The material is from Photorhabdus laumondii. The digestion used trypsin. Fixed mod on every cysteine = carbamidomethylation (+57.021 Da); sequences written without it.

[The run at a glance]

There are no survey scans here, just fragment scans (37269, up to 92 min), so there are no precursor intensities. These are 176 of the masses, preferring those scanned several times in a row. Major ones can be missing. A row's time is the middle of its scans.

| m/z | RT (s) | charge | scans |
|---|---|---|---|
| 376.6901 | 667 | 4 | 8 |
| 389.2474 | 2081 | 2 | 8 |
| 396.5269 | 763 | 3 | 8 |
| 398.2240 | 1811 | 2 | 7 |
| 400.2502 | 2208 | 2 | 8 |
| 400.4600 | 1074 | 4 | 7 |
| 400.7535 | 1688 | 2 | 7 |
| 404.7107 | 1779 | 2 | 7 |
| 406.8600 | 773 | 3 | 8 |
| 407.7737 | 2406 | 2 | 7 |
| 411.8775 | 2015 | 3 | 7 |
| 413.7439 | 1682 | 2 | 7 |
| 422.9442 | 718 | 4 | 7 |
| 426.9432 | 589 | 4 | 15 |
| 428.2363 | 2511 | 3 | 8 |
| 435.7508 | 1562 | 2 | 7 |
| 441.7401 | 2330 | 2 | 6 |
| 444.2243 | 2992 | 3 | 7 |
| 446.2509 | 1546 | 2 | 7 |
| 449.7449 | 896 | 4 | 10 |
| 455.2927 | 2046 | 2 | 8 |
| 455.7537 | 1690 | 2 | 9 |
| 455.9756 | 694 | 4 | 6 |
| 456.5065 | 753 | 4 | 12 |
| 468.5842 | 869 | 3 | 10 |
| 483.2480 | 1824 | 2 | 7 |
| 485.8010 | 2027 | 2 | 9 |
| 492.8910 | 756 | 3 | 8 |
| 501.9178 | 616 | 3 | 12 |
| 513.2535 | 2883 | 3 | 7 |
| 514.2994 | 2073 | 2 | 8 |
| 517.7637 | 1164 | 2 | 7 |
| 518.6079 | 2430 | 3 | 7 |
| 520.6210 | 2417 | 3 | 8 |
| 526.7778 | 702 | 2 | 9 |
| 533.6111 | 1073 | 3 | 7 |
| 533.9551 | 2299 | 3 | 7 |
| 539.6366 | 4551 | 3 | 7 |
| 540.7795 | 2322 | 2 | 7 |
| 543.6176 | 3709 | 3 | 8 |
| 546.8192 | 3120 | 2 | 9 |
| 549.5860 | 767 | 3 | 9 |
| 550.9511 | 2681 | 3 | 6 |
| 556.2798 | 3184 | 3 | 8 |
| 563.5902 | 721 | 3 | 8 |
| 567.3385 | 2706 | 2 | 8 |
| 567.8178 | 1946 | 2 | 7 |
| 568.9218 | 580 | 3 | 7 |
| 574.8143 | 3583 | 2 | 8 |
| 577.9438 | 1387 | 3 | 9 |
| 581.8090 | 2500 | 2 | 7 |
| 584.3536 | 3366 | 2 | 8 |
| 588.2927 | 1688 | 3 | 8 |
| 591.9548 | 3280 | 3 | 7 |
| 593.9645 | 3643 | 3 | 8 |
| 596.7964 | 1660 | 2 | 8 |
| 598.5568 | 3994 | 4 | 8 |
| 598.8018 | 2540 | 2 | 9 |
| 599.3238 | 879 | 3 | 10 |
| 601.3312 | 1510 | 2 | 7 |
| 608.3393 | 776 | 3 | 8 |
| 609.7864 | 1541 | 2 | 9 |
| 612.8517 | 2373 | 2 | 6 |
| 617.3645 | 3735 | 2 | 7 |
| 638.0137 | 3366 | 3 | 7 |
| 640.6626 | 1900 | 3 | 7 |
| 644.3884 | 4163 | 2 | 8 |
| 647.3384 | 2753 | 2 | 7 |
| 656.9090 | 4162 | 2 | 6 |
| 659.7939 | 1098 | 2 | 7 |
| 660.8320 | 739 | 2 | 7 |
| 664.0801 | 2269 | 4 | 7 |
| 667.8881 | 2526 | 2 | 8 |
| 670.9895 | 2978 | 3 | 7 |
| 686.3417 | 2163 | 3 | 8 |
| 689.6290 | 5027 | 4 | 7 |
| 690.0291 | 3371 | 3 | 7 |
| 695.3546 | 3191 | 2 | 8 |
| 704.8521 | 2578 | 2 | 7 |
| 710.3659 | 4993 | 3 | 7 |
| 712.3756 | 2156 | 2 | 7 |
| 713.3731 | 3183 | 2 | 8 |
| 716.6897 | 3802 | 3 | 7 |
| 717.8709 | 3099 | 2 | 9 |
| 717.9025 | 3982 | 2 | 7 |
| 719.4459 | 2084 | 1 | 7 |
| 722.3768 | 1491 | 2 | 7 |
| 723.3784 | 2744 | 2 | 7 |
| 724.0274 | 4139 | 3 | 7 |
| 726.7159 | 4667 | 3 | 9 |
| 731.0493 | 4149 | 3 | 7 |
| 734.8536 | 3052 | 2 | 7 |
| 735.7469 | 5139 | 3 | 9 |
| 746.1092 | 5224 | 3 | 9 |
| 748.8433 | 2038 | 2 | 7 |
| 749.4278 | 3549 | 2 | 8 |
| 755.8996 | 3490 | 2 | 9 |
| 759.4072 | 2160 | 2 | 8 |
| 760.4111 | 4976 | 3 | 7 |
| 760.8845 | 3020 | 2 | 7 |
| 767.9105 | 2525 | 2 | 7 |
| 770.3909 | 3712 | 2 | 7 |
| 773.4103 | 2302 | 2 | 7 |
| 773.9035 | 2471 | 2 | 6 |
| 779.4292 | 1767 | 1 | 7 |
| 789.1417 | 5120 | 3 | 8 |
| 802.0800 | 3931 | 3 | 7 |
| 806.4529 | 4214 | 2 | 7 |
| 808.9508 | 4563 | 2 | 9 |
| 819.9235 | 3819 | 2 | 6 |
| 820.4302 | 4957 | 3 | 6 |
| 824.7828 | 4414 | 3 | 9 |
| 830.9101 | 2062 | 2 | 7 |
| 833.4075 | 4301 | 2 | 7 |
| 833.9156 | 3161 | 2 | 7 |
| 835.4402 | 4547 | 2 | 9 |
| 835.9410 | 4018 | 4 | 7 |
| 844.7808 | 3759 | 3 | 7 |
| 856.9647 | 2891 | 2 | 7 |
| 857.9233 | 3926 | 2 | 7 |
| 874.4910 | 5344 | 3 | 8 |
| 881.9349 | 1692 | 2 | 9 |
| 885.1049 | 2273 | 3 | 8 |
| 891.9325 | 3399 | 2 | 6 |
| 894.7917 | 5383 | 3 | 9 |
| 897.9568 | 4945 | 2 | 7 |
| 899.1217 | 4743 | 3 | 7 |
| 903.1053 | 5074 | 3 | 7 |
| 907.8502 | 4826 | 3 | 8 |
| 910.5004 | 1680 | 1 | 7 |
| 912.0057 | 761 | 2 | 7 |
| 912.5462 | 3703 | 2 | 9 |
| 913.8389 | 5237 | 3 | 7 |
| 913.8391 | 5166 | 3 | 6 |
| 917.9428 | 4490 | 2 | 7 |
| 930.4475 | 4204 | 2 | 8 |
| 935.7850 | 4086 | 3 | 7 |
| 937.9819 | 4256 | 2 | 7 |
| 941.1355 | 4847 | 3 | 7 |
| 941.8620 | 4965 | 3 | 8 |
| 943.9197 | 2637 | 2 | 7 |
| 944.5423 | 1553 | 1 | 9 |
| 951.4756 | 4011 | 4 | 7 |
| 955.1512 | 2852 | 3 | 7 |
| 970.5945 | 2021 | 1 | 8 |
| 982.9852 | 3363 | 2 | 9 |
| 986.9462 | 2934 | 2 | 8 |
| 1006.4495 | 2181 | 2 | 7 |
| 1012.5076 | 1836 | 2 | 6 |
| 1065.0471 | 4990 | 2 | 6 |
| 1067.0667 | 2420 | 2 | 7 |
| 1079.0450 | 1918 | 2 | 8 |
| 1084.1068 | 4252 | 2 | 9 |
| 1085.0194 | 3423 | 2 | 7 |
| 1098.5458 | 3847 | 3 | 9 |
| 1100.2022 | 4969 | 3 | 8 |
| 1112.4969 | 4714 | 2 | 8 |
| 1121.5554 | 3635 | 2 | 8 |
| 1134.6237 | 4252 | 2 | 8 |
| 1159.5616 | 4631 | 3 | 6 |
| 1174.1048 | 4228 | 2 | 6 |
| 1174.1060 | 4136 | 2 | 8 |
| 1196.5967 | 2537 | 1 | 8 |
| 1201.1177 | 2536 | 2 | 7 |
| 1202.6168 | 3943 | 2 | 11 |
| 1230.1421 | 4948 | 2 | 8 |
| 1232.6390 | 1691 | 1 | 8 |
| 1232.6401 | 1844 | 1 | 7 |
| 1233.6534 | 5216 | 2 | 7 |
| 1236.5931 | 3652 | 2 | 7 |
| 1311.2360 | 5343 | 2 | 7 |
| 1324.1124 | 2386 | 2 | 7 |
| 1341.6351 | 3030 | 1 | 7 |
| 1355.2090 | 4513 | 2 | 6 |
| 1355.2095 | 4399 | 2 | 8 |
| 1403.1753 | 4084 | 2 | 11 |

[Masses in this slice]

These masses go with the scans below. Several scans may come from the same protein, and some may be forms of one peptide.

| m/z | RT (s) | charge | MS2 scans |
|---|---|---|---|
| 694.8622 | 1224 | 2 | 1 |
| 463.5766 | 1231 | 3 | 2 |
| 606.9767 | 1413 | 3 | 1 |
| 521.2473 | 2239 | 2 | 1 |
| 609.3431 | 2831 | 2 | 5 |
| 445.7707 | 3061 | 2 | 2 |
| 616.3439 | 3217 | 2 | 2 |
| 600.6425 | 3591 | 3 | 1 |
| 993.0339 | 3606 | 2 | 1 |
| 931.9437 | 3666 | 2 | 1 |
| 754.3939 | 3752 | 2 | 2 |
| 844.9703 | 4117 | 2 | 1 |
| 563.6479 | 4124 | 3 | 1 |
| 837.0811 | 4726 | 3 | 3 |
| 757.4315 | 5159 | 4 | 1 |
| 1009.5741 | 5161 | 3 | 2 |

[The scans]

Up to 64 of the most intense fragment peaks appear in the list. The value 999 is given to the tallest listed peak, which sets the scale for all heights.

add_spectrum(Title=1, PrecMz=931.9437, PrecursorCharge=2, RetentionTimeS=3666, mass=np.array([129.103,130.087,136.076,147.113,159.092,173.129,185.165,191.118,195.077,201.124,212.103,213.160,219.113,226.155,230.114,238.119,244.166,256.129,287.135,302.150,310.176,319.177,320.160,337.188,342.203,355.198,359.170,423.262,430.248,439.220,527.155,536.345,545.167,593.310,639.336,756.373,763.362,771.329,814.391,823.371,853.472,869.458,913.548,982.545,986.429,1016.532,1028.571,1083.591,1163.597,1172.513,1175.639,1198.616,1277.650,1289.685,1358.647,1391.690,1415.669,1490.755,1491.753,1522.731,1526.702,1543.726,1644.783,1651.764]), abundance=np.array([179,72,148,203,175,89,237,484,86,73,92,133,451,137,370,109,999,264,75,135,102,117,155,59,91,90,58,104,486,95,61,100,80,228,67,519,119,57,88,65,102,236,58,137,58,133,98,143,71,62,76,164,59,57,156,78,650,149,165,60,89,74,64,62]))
Suggested sequence: AFTQGCDTLIYYWPK
How sure: very strong
Assigned peaks: y2 (244.17), y11 (1415.67), y5 (756.37), y3 (430.25), a2 (191.12), b2 (219.11), int TQ (230.11), y6 (869.46), y4 (593.31), y1 (147.11), y1-H2O (129.10), Imm-W (159.09), y9 (1198.62), y10 (1358.65), b3 (320.16), Imm-Y (136.08), y8 (1083.59), y2-H2O (226.16), y7 (982.55), b3-H2O (302.15), y12-H2O²⁺ (763.36), int TQ-H2O (212.10), y12-NH3 (1526.70), int TQG (287.14), y12 (1543.73), y1-NH3 (130.09), y13 (1644.78)

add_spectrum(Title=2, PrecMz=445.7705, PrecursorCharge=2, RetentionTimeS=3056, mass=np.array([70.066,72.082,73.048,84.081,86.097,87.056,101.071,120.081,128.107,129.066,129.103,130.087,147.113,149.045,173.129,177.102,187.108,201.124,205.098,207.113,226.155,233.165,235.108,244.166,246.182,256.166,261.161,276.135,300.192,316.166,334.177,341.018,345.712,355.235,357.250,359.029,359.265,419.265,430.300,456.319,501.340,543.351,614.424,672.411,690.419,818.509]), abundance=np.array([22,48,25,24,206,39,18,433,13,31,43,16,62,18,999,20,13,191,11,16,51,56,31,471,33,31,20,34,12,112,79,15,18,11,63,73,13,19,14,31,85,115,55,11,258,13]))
Suggested sequence: SLFSVLPK
How sure: very strong
Assigned peaks: a2 (173.13), y2 (244.17), Imm-F (120.08), y6 (690.42), Imm-L/I (86.10), b2 (201.12), y5 (543.35), int FSV-H2O (316.17), int FSV (334.18), y3 (357.25), y1 (147.11), int LF-CO (233.17), y2-H2O (226.16), Imm-V (72.08), y1-H2O (129.10), int FS (235.11), y4 (456.32), Imm-K-NH3 (84.08), Imm-P (70.07), int LF (261.16), y6²⁺ (345.71), y1-NH3 (130.09), int FS-CO (207.11), int SV (187.11), int SVL (300.19), y6-H2O (672.41)
Further peaks fit a co-eluting peptide: AGFLAAIVK/2 at m/z 445.28, with b2 (129.07), y2 (246.18), b3 (276.14), y3 (359.27), y4 (430.30), y5 (501.34), y6 (614.42), y8 (818.51)

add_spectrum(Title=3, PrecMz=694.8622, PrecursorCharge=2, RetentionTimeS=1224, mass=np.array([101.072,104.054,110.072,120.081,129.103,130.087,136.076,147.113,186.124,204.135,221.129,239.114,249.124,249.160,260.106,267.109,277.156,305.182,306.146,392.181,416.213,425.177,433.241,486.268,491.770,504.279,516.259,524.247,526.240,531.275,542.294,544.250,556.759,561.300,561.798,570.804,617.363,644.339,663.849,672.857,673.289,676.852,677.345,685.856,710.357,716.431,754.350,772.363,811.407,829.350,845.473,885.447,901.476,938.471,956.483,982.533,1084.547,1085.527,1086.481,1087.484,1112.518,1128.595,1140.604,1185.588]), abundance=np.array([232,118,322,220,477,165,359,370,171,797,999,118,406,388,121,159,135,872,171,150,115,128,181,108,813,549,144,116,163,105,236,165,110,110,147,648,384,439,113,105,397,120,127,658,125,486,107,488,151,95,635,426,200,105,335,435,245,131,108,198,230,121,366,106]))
Suggested sequence: TFGTHEVIAQTGK
How sure: very strong
Assigned peaks: a2 (221.13), y3 (305.18), y9²⁺ (491.77), y2 (204.14), precursor-H2O²⁺ (685.86), y11²⁺ (570.80), y8 (845.47), y5 (504.28), b7 (772.36), y7 (716.43), y1-H2O (129.10), y12²⁺ (644.34), y9 (982.53), b8 (885.45), b2 (249.12), b6 (673.29), y6 (617.36), y1 (147.11), y11 (1140.60), b9 (956.48), Imm-H (110.07), b10 (1084.55), y10²⁺ (542.29), Imm-Q (101.07), Imm-F (120.08), y4 (433.24), b3 (306.15), y2-H2O (186.12), b5 (544.25), y1-NH3 (130.09), b5-H2O (526.24), int HE (267.11), y11-H2O²⁺ (561.80), a5 (516.26), int GTHE (425.18), int TH (239.11), y4-NH3 (416.21), y5-H2O (486.27), b7-H2O (754.35), b11 (1185.59), b9-H2O (938.47)

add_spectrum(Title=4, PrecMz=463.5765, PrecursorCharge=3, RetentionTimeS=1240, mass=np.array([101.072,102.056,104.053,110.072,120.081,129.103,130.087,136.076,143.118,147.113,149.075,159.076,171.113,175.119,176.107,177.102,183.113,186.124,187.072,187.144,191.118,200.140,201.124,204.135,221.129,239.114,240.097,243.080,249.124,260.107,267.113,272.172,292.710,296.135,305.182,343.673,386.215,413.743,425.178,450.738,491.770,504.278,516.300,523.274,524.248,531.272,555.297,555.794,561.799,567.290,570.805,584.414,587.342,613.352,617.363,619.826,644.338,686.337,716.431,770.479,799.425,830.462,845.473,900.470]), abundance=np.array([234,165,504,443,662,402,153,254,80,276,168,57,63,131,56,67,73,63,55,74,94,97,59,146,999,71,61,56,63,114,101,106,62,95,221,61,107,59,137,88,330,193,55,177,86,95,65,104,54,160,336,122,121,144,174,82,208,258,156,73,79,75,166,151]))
Same neutral mass as scan 3, at another charge and at about the same time. Shared peaks include scan 3's y3, y5, y6, y7, y8, y9²⁺, y11²⁺ and y12²⁺.
Suggested sequence: TFGTHEVIAQTGK
How sure: very strong
Assigned peaks: a2 (221.13), Imm-F (120.08), Imm-H (110.07), y1-H2O (129.10), y11²⁺ (570.81), y9²⁺ (491.77), y1 (147.11), Imm-Q (101.07), y3 (305.18), y12²⁺ (644.34), y5 (504.28), y6 (617.36), y8 (845.47), Imm-E (102.06), y7 (716.43), y1-NH3 (130.09), y2 (204.14), int GTHE (425.18), int HE (267.11), int GTH (296.14), int TH (239.11), b2 (249.12), y2-H2O (186.12), int GT (159.08), y11-H2O²⁺ (561.80)
Further peaks fit a co-eluting peptide: MQQVTIYHNPR/3 at m/z 462.90, with y1 (175.12), b2 (260.11), y2 (272.17), y3 (386.22), y4 (523.27), y5 (686.34), y6 (799.43), y7 (900.47)

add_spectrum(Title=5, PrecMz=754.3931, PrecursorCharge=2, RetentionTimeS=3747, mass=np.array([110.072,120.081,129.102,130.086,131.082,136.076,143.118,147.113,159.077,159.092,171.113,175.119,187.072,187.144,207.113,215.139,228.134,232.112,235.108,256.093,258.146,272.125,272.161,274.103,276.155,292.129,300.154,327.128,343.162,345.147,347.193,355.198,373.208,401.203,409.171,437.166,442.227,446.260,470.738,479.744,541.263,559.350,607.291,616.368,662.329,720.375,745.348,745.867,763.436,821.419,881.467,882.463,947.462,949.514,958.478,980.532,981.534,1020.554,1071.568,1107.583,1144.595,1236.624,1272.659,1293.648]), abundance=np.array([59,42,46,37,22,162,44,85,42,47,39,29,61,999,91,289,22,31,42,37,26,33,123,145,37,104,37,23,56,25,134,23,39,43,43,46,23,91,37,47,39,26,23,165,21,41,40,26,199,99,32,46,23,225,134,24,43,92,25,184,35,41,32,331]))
Suggested sequence: TLGESAWFGLVAEK
How sure: very strong
Assigned peaks: a2 (187.14), y12 (1293.65), b2 (215.14), y8 (949.51), y7 (763.44), y10 (1107.58), y6 (616.37), int GES (274.10), y3 (347.19), b3 (272.16), y9 (1020.55), y4 (446.26), y1 (147.11), int GE (187.07), Imm-W (159.09), y1-H2O (129.10), int LG-CO (143.12), b4 (401.20), Imm-F (120.08), int SA (159.08), y11 (1236.62), b7 (745.35), int LG (171.11), b6-H2O (541.26), a4 (373.21), y2 (276.16), int LGE (300.15), int GES-H2O (256.09), y1-NH3 (130.09), y2-H2O (258.15), y5 (559.35), int GESA (345.15), int SA-CO (131.08)

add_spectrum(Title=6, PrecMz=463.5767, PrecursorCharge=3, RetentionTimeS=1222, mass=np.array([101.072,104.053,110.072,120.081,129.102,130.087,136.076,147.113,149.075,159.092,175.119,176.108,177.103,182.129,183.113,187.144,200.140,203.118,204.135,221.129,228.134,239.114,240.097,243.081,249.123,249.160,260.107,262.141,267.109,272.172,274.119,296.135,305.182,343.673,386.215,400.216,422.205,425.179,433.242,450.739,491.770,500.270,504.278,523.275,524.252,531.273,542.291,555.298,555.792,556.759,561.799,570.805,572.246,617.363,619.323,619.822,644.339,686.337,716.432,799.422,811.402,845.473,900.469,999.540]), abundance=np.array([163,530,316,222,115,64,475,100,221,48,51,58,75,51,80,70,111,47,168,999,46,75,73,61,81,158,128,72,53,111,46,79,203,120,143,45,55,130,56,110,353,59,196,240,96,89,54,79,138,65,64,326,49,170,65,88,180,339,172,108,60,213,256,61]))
Same precursor as scan 4 and at about the same time. Recurring here: scan 4's y3, y5, y6, y7, y8, y9²⁺, y11²⁺ and y12²⁺.
Suggested sequence: TFGTHEVIAQTGK
How sure: very strong
Assigned peaks: a2 (221.13), y9²⁺ (491.77), y11²⁺ (570.81), Imm-H (110.07), Imm-F (120.08), y8 (845.47), y3 (305.18), y5 (504.28), y12²⁺ (644.34), y7 (716.43), y6 (617.36), y2 (204.14), Imm-Q (101.07), int GTHE (425.18), y1-H2O (129.10), y1 (147.11), b2 (249.12), int GTH (296.14), int TH (239.11), y1-NH3 (130.09), y11-H2O²⁺ (561.80), y4 (433.24), y10²⁺ (542.29), int HE (267.11)
Further peaks fit a co-eluting peptide: MQQVTIYHNPR/3 at m/z 462.90, with y1 (175.12), b2 (260.11), y2 (272.17), y3 (386.22), y4 (523.28), y5 (686.34), y6 (799.42), y7 (900.47), y8 (999.54)

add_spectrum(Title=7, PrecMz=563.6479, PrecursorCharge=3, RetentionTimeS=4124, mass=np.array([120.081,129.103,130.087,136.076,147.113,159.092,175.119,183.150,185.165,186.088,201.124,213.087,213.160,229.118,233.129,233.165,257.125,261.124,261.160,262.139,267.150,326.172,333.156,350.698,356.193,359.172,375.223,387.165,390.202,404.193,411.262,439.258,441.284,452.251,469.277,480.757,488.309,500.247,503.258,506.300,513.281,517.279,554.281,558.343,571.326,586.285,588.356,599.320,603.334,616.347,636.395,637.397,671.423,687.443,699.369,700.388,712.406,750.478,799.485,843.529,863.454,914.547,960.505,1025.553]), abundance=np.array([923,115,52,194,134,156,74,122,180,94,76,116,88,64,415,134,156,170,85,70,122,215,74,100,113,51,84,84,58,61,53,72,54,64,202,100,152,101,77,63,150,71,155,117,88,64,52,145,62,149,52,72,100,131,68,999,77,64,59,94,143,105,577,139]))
Suggested sequence: IVANAFLPYPDLLDK
How sure: very strong
Assigned peaks: y6 (700.39), Imm-F (120.08), y8 (960.51), int PY-CO (233.13), int PDL (326.17), b5 (469.28), Imm-Y (136.08), a2 (185.17), int PY (261.12), int ANA (257.13), int PDLLD (554.28), y4 (488.31), b6 (616.35), b6-NH3 (599.32), y7 (863.45), int FL-CO (233.17), y1 (147.11), int PD (213.09), y1-H2O (129.10), int VANA (356.19), y6²⁺ (350.70), y8²⁺ (480.76), int AN (186.09), b2 (213.16), int FL (261.16), y3 (375.22), b7-NH3 (712.41), int DL-CO (201.12), int NAF (333.16), int PDLL (439.26), y2 (262.14), int PYPDLL (699.37), int DL (229.12), int PYPDL (586.29), b5-NH3 (452.25), y5 (603.33), int ANAF (404.19), a5 (441.28), a6 (588.36), y1-NH3 (130.09)

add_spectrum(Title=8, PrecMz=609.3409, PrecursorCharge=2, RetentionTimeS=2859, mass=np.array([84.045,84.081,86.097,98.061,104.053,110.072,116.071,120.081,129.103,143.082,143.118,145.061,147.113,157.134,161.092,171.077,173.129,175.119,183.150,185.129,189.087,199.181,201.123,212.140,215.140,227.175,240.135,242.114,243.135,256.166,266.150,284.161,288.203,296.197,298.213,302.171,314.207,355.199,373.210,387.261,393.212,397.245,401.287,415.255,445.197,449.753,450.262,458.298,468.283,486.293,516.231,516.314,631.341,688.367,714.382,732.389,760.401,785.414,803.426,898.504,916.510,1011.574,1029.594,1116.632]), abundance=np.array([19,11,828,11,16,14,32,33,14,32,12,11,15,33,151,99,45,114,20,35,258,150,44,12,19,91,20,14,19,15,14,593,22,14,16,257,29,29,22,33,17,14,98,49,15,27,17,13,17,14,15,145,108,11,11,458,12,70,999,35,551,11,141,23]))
Suggested sequence: TSLLATDDLIR
How sure: very strong
Assigned peaks: y7 (803.43), Imm-L/I (86.10), b3-H2O (284.16), y8 (916.51), y6 (732.39), b2 (189.09), b3 (302.17), a2 (161.09), int LL-CO (199.18), y4 (516.31), y9 (1029.59), y1 (175.12), y5 (631.34), b2-H2O (171.08), y3 (401.29), int LL (227.18), y7-H2O (785.41), b4 (415.26), int SL-CO (173.13), int SL (201.12), int LA (185.13), y8-H2O (898.50), a4 (387.26), int LA-CO (157.13), int SLL (314.21), y8-H2O²⁺ (449.75), y10 (1116.63), y2 (288.20), y8-H2O²⁺ 13C (450.26), b5-H2O (468.28), y7-H2O²⁺ (393.21), int LLA (298.21), int TDDL (445.20), b5 (486.29), int SLL-H2O (296.20), b4-H2O (397.25), a5 (458.30), y6-H2O (714.38)

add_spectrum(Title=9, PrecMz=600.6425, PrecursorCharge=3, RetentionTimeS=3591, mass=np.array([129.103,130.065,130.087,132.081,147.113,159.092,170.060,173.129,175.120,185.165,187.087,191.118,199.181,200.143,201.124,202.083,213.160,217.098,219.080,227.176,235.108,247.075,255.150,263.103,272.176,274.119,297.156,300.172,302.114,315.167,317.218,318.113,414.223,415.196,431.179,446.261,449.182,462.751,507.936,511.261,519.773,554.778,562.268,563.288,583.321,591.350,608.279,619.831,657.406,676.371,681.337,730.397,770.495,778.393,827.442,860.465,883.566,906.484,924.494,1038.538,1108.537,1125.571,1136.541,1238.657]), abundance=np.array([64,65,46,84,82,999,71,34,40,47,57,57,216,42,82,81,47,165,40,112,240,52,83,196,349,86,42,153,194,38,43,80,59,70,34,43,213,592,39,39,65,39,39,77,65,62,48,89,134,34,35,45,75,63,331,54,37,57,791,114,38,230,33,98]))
Suggested sequence: FDWIISNPPFHEGLK
How sure: very strong
Assigned peaks: Imm-W (159.09), y8 (924.49), y8²⁺ (462.75), int WI-CO (272.18), y7 (827.44), a2 (235.11), y10 (1125.57), int II-CO (199.18), b3 (449.18), b2 (263.10), int DW (302.11), int WI (300.17), y9 (1038.54), int II (227.18), y11 (1238.66), y11²⁺ (619.83), int DW-CO (274.12), int IS (201.12), y1 (147.11), int SN (202.08), y10²⁺ (563.29), int DWI (415.20), y5 (583.32), y9²⁺ (519.77), y1-H2O (129.10), y7²⁺ (414.22), y8-H2O (906.48), int PPFHE (608.28), y1-NH3 (130.09), y3 (317.22), y4 (446.26), int ISN-H2O (297.16), y9-NH3²⁺ (511.26), b4 (562.27), y10-NH3²⁺ (554.78), int ISN (315.17), y10-NH3 (1108.54), int PFHEGL (681.34), int IS-CO (173.13), y12²⁺ (676.37)

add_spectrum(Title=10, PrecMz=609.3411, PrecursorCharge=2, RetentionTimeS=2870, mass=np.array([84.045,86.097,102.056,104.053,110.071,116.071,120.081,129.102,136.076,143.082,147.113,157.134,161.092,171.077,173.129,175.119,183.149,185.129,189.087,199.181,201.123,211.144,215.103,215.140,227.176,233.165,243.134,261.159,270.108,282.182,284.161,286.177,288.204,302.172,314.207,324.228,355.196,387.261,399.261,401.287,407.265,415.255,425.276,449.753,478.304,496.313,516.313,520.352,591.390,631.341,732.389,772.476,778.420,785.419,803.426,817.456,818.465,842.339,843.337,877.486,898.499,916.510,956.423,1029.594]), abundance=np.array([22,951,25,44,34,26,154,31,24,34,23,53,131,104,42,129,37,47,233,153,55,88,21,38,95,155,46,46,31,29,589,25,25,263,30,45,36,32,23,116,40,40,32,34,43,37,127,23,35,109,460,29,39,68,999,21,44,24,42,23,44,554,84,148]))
Same precursor as scan 8 and at about the same time. Recurring here: scan 8's y2, y3, y4, y5, y6, y7, y8 and y9.
Suggested sequence: TSLLATDDLIR
How sure: very strong
Assigned peaks: y7 (803.43), Imm-L/I (86.10), b3-H2O (284.16), y8 (916.51), y6 (732.39), b3 (302.17), b2 (189.09), int LL-CO (199.18), y9 (1029.59), a2 (161.09), y1 (175.12), y4 (516.31), y3 (401.29), y5 (631.34), b2-H2O (171.08), int LL (227.18), y7-H2O (785.42), int SL (201.12), int LA-CO (157.13), int LA (185.13), y8-H2O (898.50), int SL-CO (173.13), b4 (415.26), y8-H2O²⁺ (449.75), a4 (387.26), int SLL (314.21), y2 (288.20), int LAT (286.18), int LLAT (399.26)

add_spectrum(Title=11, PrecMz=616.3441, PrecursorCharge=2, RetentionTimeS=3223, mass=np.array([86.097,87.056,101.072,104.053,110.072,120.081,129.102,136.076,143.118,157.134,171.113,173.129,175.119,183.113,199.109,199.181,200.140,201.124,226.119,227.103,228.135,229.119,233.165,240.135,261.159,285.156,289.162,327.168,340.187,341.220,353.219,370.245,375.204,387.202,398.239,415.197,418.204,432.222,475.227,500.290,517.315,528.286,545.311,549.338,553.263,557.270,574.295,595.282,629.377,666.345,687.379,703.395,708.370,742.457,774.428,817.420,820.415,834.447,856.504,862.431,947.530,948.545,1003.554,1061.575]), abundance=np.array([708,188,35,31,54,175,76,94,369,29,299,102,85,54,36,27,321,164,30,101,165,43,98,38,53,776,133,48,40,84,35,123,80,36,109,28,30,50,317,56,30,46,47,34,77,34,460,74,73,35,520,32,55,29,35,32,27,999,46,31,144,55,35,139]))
Suggested sequence: GINIFIVGENR
How sure: very strong
Assigned peaks: y7 (834.45), b3 (285.16), Imm-L/I (86.10), y6 (687.38), y5 (574.30), a2 (143.12), int IN-CO (200.14), y4 (475.23), b2 (171.11), Imm-N (87.06), Imm-F (120.08), int IN (228.14), y8 (947.53), y9 (1061.58), y2 (289.16), a4 (370.25), b4 (398.24), int IF-CO (233.17), y1 (175.12), int INI (341.22), int NIF (375.20), y8 13C (948.55), int IF (261.16), b5 (545.31), b5-NH3 (528.29), y5-NH3 (557.27), y7-NH3 (817.42), y3 (418.20), a5 (517.32)

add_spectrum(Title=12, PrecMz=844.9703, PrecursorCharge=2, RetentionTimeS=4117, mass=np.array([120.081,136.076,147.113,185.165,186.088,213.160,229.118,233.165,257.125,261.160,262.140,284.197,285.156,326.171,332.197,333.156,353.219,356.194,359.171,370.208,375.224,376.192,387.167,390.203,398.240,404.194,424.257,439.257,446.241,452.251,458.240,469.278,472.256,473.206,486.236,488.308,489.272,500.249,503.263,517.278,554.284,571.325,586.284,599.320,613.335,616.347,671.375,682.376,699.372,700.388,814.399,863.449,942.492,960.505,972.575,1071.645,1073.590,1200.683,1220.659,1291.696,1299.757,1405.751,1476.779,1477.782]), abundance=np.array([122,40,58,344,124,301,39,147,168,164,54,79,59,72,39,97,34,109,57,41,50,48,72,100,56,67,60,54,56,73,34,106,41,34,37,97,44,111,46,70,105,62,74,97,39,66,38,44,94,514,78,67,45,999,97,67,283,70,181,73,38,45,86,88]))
The same neutral mass as scan 7, in a different charge state and at about the same time. Recurring here: that scan's b6, y1, y2, y3, y4, y6, y7 and y8.
Suggested sequence: IVANAFLPYPDLLDK
How sure: very strong
Assigned peaks: y8 (960.51), y6 (700.39), a2 (185.17), b2 (213.16), y9 (1073.59), y10 (1220.66), int ANA (257.13), int FL (261.16), int FL-CO (233.17), int AN (186.09), Imm-F (120.08), int VANA (356.19), b5 (469.28), int PDLLD (554.28), int NAF (333.16), b6-NH3 (599.32), y4 (488.31), int PYPDLL (699.37), y13 13C (1477.78), y13 (1476.78), b3 (284.20), int PYPDL (586.28), b5-NH3 (452.25), y11 (1291.70), int PDL (326.17), y7 (863.45), int ANAF (404.19), b6 (616.35), int VAN (285.16), y1 (147.11), b4 (398.24), int NAFL (446.24), int PDLL (439.26), y2 (262.14), y3 (375.22), y12 (1405.75), y8-H2O (942.49), y6-H2O (682.38), Imm-Y (136.08), int DL (229.12), int AFL (332.20), int PYPD (473.21)

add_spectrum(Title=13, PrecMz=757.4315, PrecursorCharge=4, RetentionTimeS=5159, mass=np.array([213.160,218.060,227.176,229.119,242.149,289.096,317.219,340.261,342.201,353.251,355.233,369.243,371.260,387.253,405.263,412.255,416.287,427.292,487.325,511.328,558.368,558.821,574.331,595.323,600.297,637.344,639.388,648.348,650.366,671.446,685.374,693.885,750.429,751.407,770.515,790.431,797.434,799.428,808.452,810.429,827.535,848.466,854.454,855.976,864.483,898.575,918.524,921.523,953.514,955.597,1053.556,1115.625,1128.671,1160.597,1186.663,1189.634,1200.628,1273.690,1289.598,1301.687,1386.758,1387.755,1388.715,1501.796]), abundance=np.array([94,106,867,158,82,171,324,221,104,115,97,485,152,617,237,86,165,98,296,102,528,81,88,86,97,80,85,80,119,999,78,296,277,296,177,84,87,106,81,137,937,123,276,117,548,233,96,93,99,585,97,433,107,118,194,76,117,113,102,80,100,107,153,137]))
Suggested sequence: LLLSTFDKPLSGNLLDIACGAGVLAAVLGK
How sure: very strong
Assigned peaks: y7 (671.45), y9 (827.54), b2 (227.18), y11 (955.60), b16²⁺ (864.48), y12 (1115.63), y3 (317.22), y5 (487.33), b13²⁺ (693.89), b14²⁺ (750.43), y10 (898.58), b3 (340.26), y13 (1186.66), y8 (770.52), int ACG (289.10), y4 (416.29), int LD (229.12), b16-NH3²⁺ (855.98), b10 (1128.67), b13 13C (1387.76), int CG (218.06), int LLD (342.20), b13 (1386.76), b4 (427.29), int VLAA (355.23), b8 (918.52), int VL (213.16), b7 (790.43), int AAV (242.15), b13-NH3²⁺ (685.37)

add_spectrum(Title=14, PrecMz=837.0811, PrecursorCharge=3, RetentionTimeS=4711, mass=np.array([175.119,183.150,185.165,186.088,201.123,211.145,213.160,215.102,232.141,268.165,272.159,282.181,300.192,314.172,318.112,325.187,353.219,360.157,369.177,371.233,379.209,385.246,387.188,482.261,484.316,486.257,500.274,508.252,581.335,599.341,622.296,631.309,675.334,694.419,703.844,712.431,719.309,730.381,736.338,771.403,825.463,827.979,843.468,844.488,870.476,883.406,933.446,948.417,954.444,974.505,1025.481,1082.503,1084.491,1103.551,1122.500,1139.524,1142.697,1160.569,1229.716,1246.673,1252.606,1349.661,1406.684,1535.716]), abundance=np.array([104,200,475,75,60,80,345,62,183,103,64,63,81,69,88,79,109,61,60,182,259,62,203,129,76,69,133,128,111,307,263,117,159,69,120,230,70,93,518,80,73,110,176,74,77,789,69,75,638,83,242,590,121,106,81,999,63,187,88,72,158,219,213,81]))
Suggested sequence: unknown

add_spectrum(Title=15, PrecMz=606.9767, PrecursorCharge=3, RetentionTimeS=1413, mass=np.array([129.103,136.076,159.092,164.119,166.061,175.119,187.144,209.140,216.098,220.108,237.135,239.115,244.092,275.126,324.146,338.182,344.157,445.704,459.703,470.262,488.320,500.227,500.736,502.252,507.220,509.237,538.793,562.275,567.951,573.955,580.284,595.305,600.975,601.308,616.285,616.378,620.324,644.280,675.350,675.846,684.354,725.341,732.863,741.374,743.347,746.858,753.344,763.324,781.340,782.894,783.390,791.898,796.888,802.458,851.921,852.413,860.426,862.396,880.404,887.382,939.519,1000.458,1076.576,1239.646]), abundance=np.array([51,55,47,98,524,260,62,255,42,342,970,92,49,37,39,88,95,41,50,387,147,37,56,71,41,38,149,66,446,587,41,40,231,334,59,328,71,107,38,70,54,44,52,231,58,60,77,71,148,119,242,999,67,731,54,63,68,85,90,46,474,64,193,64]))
Suggested sequence: VHTNQYHHWQSLIR
How sure: very strong
Assigned peaks: y12²⁺ (791.90), b2 (237.14), y6 (802.46), y13³⁺ (573.96), y7 (939.52), y7²⁺ (470.26), precursor-NH3³⁺ (601.31), y5 (616.38), y1 (175.12), a2 (209.14), y12-NH3²⁺ (783.39), y11²⁺ (741.37), precursor-H2O³⁺ (600.98), y8 (1076.58), y8²⁺ (538.79), y4 (488.32), y12-H2O²⁺ (782.89), int TNQ (344.16), int HT (239.12), b7 (880.40), b3 (338.18), b7-H2O (862.40), y9²⁺ (620.32), y10-NH3²⁺ (675.85), y13²⁺ (860.43), b5-H2O (562.28), y9 (1239.65), a7 (852.41), b6 (743.35), Imm-Y (136.08), y10²⁺ (684.35), y13-NH3²⁺ (851.92), y11-NH3²⁺ (732.86), Imm-W (159.09), b6-H2O (725.34), int TN (216.10), b5 (580.28), int TNQY (507.22), int HW (324.15), y10-H2O²⁺ (675.35), b8²⁺ (509.24), b8-H2O²⁺ (500.23), int HH (275.13)

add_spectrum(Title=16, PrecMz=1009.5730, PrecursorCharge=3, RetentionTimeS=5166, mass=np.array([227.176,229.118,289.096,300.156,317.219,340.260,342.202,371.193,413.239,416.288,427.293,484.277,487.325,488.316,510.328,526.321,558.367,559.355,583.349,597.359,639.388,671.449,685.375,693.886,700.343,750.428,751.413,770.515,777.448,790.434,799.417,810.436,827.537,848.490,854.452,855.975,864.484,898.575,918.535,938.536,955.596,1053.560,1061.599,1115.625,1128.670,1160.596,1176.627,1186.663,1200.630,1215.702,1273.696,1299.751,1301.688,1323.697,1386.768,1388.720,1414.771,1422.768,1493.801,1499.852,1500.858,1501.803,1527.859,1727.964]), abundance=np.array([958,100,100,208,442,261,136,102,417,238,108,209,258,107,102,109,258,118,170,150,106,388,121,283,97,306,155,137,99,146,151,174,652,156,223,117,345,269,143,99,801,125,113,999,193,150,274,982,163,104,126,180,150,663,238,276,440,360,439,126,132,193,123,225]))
The same neutral mass as scan 13, in a different charge state and at about the same time. The peaks in common include scan 13's y5, y7, y8, y9, y10, y11, y12 and y13.
Suggested sequence: LLLSTFDKPLSGNLLDIACGAGVLAAVLGK
How sure: very strong
Assigned peaks: y12 (1115.63), y13 (1186.66), b2 (227.18), y11 (955.60), y9 (827.54), y3 (317.22), y15 (1414.77), int LDIA (413.24), y7 (671.45), b16²⁺ (864.48), b14²⁺ (750.43), b13²⁺ (693.89), y10 (898.58), b3 (340.26), y6 (558.37), y5 (487.33), y4 (416.29), b13 (1386.77), b16 (1727.96), int DIA (300.16), b10 (1128.67), y14 (1299.75), b7 (790.43), b8 (918.54), y8 (770.52), int LLD (342.20), b14 13C (1500.86), b14 (1499.85), y16 (1527.86), b13-NH3²⁺ (685.38), b16-NH3²⁺ (855.98), b4 (427.29), b11 (1215.70), b5-H2O (510.33), int LD (229.12), int ACG (289.10)

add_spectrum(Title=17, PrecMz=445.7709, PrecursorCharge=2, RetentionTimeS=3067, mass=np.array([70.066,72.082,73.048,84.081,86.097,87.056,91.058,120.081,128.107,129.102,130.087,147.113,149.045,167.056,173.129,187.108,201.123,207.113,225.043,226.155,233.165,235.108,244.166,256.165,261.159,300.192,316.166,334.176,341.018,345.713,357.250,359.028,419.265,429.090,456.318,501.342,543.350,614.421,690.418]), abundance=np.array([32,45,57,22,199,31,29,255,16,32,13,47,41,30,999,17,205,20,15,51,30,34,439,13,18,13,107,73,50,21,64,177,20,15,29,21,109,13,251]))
The same precursor as scan 2 and at about the same time. Recurring here: scan 2's b2, y1, y2, y3, y4, y5, y6 and y6²⁺.
Suggested sequence: SLFSVLPK
How sure: very strong
Assigned peaks: a2 (173.13), y2 (244.17), Imm-F (120.08), y6 (690.42), b2 (201.12), Imm-L/I (86.10), y5 (543.35), int FSV-H2O (316.17), int FSV (334.18), y3 (357.25), y2-H2O (226.16), y1 (147.11), Imm-V (72.08), int FS (235.11), y1-H2O (129.10), Imm-P (70.07), int LF-CO (233.17), y4 (456.32), Imm-K-NH3 (84.08), y6²⁺ (345.71), int FS-CO (207.11), int LF (261.16), int SV (187.11), int SVL (300.19), y1-NH3 (130.09)

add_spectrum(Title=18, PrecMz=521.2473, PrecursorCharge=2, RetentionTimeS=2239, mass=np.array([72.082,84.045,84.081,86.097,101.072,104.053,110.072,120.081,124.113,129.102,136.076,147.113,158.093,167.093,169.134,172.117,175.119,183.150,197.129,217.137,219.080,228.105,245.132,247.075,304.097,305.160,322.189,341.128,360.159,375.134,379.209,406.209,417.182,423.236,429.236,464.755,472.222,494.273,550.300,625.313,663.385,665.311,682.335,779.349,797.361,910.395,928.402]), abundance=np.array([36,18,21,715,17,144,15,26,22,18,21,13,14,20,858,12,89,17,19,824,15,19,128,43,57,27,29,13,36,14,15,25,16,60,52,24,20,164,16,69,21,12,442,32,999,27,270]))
Suggested sequence: LMDGMATFR
How sure: very strong
Assigned peaks: y7 (797.36), a2 (217.14), Imm-L/I (86.10), y6 (682.34), y8 (928.40), y4 (494.27), Imm-M (104.05), b2 (245.13), y1 (175.12), y5 (625.31), y3 (423.24), int MDG (304.10), int MD (247.08), b3 (360.16), y7-H2O (779.35), y2 (322.19), y8-H2O (910.40), y2-NH3 (305.16), Imm-F (120.08), y3-NH3 (406.21), b4 (417.18), int MD-CO (219.08), int DGMA (375.13), y1-NH3 (158.09), y6-NH3 (665.31)

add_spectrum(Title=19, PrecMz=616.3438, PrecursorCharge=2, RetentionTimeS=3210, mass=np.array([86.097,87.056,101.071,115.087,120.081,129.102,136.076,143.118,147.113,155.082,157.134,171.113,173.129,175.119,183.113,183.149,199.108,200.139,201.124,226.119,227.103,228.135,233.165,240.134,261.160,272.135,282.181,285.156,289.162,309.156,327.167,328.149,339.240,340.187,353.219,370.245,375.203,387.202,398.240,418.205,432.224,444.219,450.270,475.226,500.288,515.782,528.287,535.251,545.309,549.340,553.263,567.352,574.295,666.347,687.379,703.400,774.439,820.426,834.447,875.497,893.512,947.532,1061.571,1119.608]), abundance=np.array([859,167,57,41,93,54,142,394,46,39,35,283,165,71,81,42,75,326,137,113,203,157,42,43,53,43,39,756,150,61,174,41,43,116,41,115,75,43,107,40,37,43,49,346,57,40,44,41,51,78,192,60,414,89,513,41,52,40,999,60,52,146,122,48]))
Same precursor as scan 11 and at about the same time. Recurring here: scan 11's y2, y3, y4, y5, y6, y7, y8 and y9.
Suggested sequence: GINIFIVGENR
How sure: very strong
Assigned peaks: y7 (834.45), Imm-L/I (86.10), b3 (285.16), y6 (687.38), y5 (574.30), a2 (143.12), y4 (475.23), int IN-CO (200.14), b2 (171.11), Imm-N (87.06), int IN (228.14), y2 (289.16), y8 (947.53), y9 (1061.57), a4 (370.25), b4 (398.24), Imm-F (120.08), int NIF (375.20), y1 (175.12), int IF (261.16), b5 (545.31), b5-NH3 (528.29), y2-NH3 (272.14), int IF-CO (233.17), y3 (418.21)

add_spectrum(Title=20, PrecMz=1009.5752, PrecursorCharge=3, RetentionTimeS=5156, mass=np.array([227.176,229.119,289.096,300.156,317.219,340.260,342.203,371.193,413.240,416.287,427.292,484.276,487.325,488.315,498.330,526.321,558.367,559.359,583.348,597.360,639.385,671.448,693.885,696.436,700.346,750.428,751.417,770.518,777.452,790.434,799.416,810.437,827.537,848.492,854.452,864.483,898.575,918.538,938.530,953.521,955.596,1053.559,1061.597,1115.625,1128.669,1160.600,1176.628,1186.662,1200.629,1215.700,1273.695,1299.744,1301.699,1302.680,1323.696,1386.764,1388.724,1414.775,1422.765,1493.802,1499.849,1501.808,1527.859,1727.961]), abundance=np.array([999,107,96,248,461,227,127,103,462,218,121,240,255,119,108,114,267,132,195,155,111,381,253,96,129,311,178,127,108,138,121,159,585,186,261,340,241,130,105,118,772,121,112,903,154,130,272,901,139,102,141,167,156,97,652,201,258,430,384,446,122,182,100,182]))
The same precursor as scan 16 and at about the same time. Shared peaks include scan 16's y9, y10, y11, y12, y13, y14, y15 and y16.
Suggested sequence: LLLSTFDKPLSGNLLDIACGAGVLAAVLGK
How sure: very strong
Assigned peaks: b2 (227.18), y12 (1115.63), y13 (1186.66), y11 (955.60), y9 (827.54), int LDIA (413.24), y3 (317.22), y15 (1414.78), y7 (671.45), b16²⁺ (864.48), b14²⁺ (750.43), y6 (558.37), y5 (487.33), b13²⁺ (693.89), int DIA (300.16), y10 (898.58), b3 (340.26), y4 (416.29), b13 (1386.76), b16 (1727.96), y14 (1299.74), b10 (1128.67), b7 (790.43), b8 (918.54), y8 (770.52), int LLD (342.20), b14 (1499.85), b4 (427.29), int LD (229.12), b11 (1215.70), y16 (1527.86), int ACG (289.10)

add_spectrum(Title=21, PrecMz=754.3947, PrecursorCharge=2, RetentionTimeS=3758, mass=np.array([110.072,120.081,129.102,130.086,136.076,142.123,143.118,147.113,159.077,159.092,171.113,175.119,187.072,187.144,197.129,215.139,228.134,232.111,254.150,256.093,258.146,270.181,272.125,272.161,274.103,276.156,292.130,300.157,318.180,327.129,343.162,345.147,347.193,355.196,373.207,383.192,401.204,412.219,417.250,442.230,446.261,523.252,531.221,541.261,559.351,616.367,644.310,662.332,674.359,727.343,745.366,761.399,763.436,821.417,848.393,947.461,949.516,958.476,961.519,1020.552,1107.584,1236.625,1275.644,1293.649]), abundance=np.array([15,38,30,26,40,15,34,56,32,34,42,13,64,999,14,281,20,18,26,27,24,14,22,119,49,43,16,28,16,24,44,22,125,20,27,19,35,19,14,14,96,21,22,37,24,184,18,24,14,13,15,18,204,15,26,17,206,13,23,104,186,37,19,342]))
Same precursor as scan 5 and at about the same time. Recurring here: that scan's y5, y6, y7, y8, y9, y10, y11 and y12.
Suggested sequence: TLGESAWFGLVAEK
How sure: very strong
Assigned peaks: a2 (187.14), y12 (1293.65), b2 (215.14), y8 (949.52), y7 (763.44), y10 (1107.58), y6 (616.37), y3 (347.19), b3 (272.16), y9 (1020.55), y4 (446.26), int GE (187.07), y1 (147.11), int GES (274.10), y2 (276.16), int LG (171.11), Imm-F (120.08), b6-H2O (541.26), y11 (1236.63), b4 (401.20), int LG-CO (143.12), Imm-W (159.09), int SA (159.08), y1-H2O (129.10), int LGE (300.16), a4 (373.21), int GES-H2O (256.09), b3-H2O (254.15), y1-NH3 (130.09), y2-H2O (258.15), y5 (559.35), b4-H2O (383.19), y12-H2O (1275.64), int FGL (318.18), b2-H2O (197.13), int FGLV (417.25), int GLV (270.18), b7-H2O (727.34)

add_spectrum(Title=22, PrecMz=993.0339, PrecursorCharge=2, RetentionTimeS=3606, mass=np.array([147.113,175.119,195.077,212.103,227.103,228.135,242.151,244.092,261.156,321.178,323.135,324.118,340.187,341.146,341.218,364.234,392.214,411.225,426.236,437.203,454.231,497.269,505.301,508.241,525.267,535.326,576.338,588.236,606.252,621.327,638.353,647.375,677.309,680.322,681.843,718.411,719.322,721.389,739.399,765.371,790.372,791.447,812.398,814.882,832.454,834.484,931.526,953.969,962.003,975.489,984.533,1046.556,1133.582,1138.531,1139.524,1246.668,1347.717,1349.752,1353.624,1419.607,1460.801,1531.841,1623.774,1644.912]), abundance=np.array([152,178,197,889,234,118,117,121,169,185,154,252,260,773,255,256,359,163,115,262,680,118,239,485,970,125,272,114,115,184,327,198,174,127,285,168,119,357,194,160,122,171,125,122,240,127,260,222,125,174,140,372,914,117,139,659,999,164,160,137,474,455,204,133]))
Suggested sequence: NPELALTLSDVNAAAIASSK
How sure: very strong
Assigned peaks: y14 (1347.72), b5 (525.27), y12 (1133.58), b2 (212.10), b3 (341.15), b4 (454.23), y13 (1246.67), b5-NH3 (508.24), y15 (1460.80), y16 (1531.84), y11 (1046.56), y4 (392.21), b7-H2O (721.39), b6 (638.35), y6 (576.34), b4-NH3 (437.20), y10 (931.53), int PEL (340.19), b3-NH3 (324.12), y9 (832.45), y5 (505.30), int PE (227.10), y7 (647.38), b2-NH3 (195.08), b7 (739.40), y3 (321.18), b6-NH3 (621.33), y8 (718.41), int PELA (411.23), b3-H2O (323.14), y1 (147.11), y17 (1644.91), a5 (497.27), a4 (426.24)

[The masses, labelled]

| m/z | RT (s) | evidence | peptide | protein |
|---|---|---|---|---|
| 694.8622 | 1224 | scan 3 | TFGTHEVIAQTGK | rsmC |
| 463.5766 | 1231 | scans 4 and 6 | TFGTHEVIAQTGK | rsmC |
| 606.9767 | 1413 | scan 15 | VHTNQYHHWQSLIR | rsmC |
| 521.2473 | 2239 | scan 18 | LMDGMATFR | rsmC |
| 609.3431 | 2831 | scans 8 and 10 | TSLLATDDLIR | rsmC |
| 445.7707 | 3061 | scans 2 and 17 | SLFSVLPK | rsmC |
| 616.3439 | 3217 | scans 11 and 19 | GINIFIVGENR | rsmC |
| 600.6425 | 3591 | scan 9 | FDWIISNPPFHEGLK | rsmC |
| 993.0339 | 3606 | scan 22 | NPELALTLSDVNAAAIASSK | rsmC |
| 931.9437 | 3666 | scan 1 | AFTQGCDTLIYYWPK | rsmC |
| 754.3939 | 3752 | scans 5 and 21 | TLGESAWFGLVAEK | rsmC |
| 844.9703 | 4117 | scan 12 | IVANAFLPYPDLLDK | rsmC |
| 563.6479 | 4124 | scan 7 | IVANAFLPYPDLLDK | rsmC |
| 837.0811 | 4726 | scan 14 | no label | - |
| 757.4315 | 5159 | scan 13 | LLLSTFDKPLSGNLLDIACGAGVLAAVLGK | rsmC |
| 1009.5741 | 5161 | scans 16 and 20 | LLLSTFDKPLSGNLLDIACGAGVLAAVLGK | rsmC |

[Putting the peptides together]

- Scans 1, 2, 3, 4, 5, 6, 7, 8, 9, 10, 11, 12, 13, 15, 16, 17, 18, 19, 20, 21 and 22: 12 peptides of Ribosomal RNA small subunit methyltransferase C (rsmC, Q7MZN0). These scans cover residues 44-86, 97-115, 124-132, 187-216, 218-237, 262-287 and 301-328 of its 338 residues.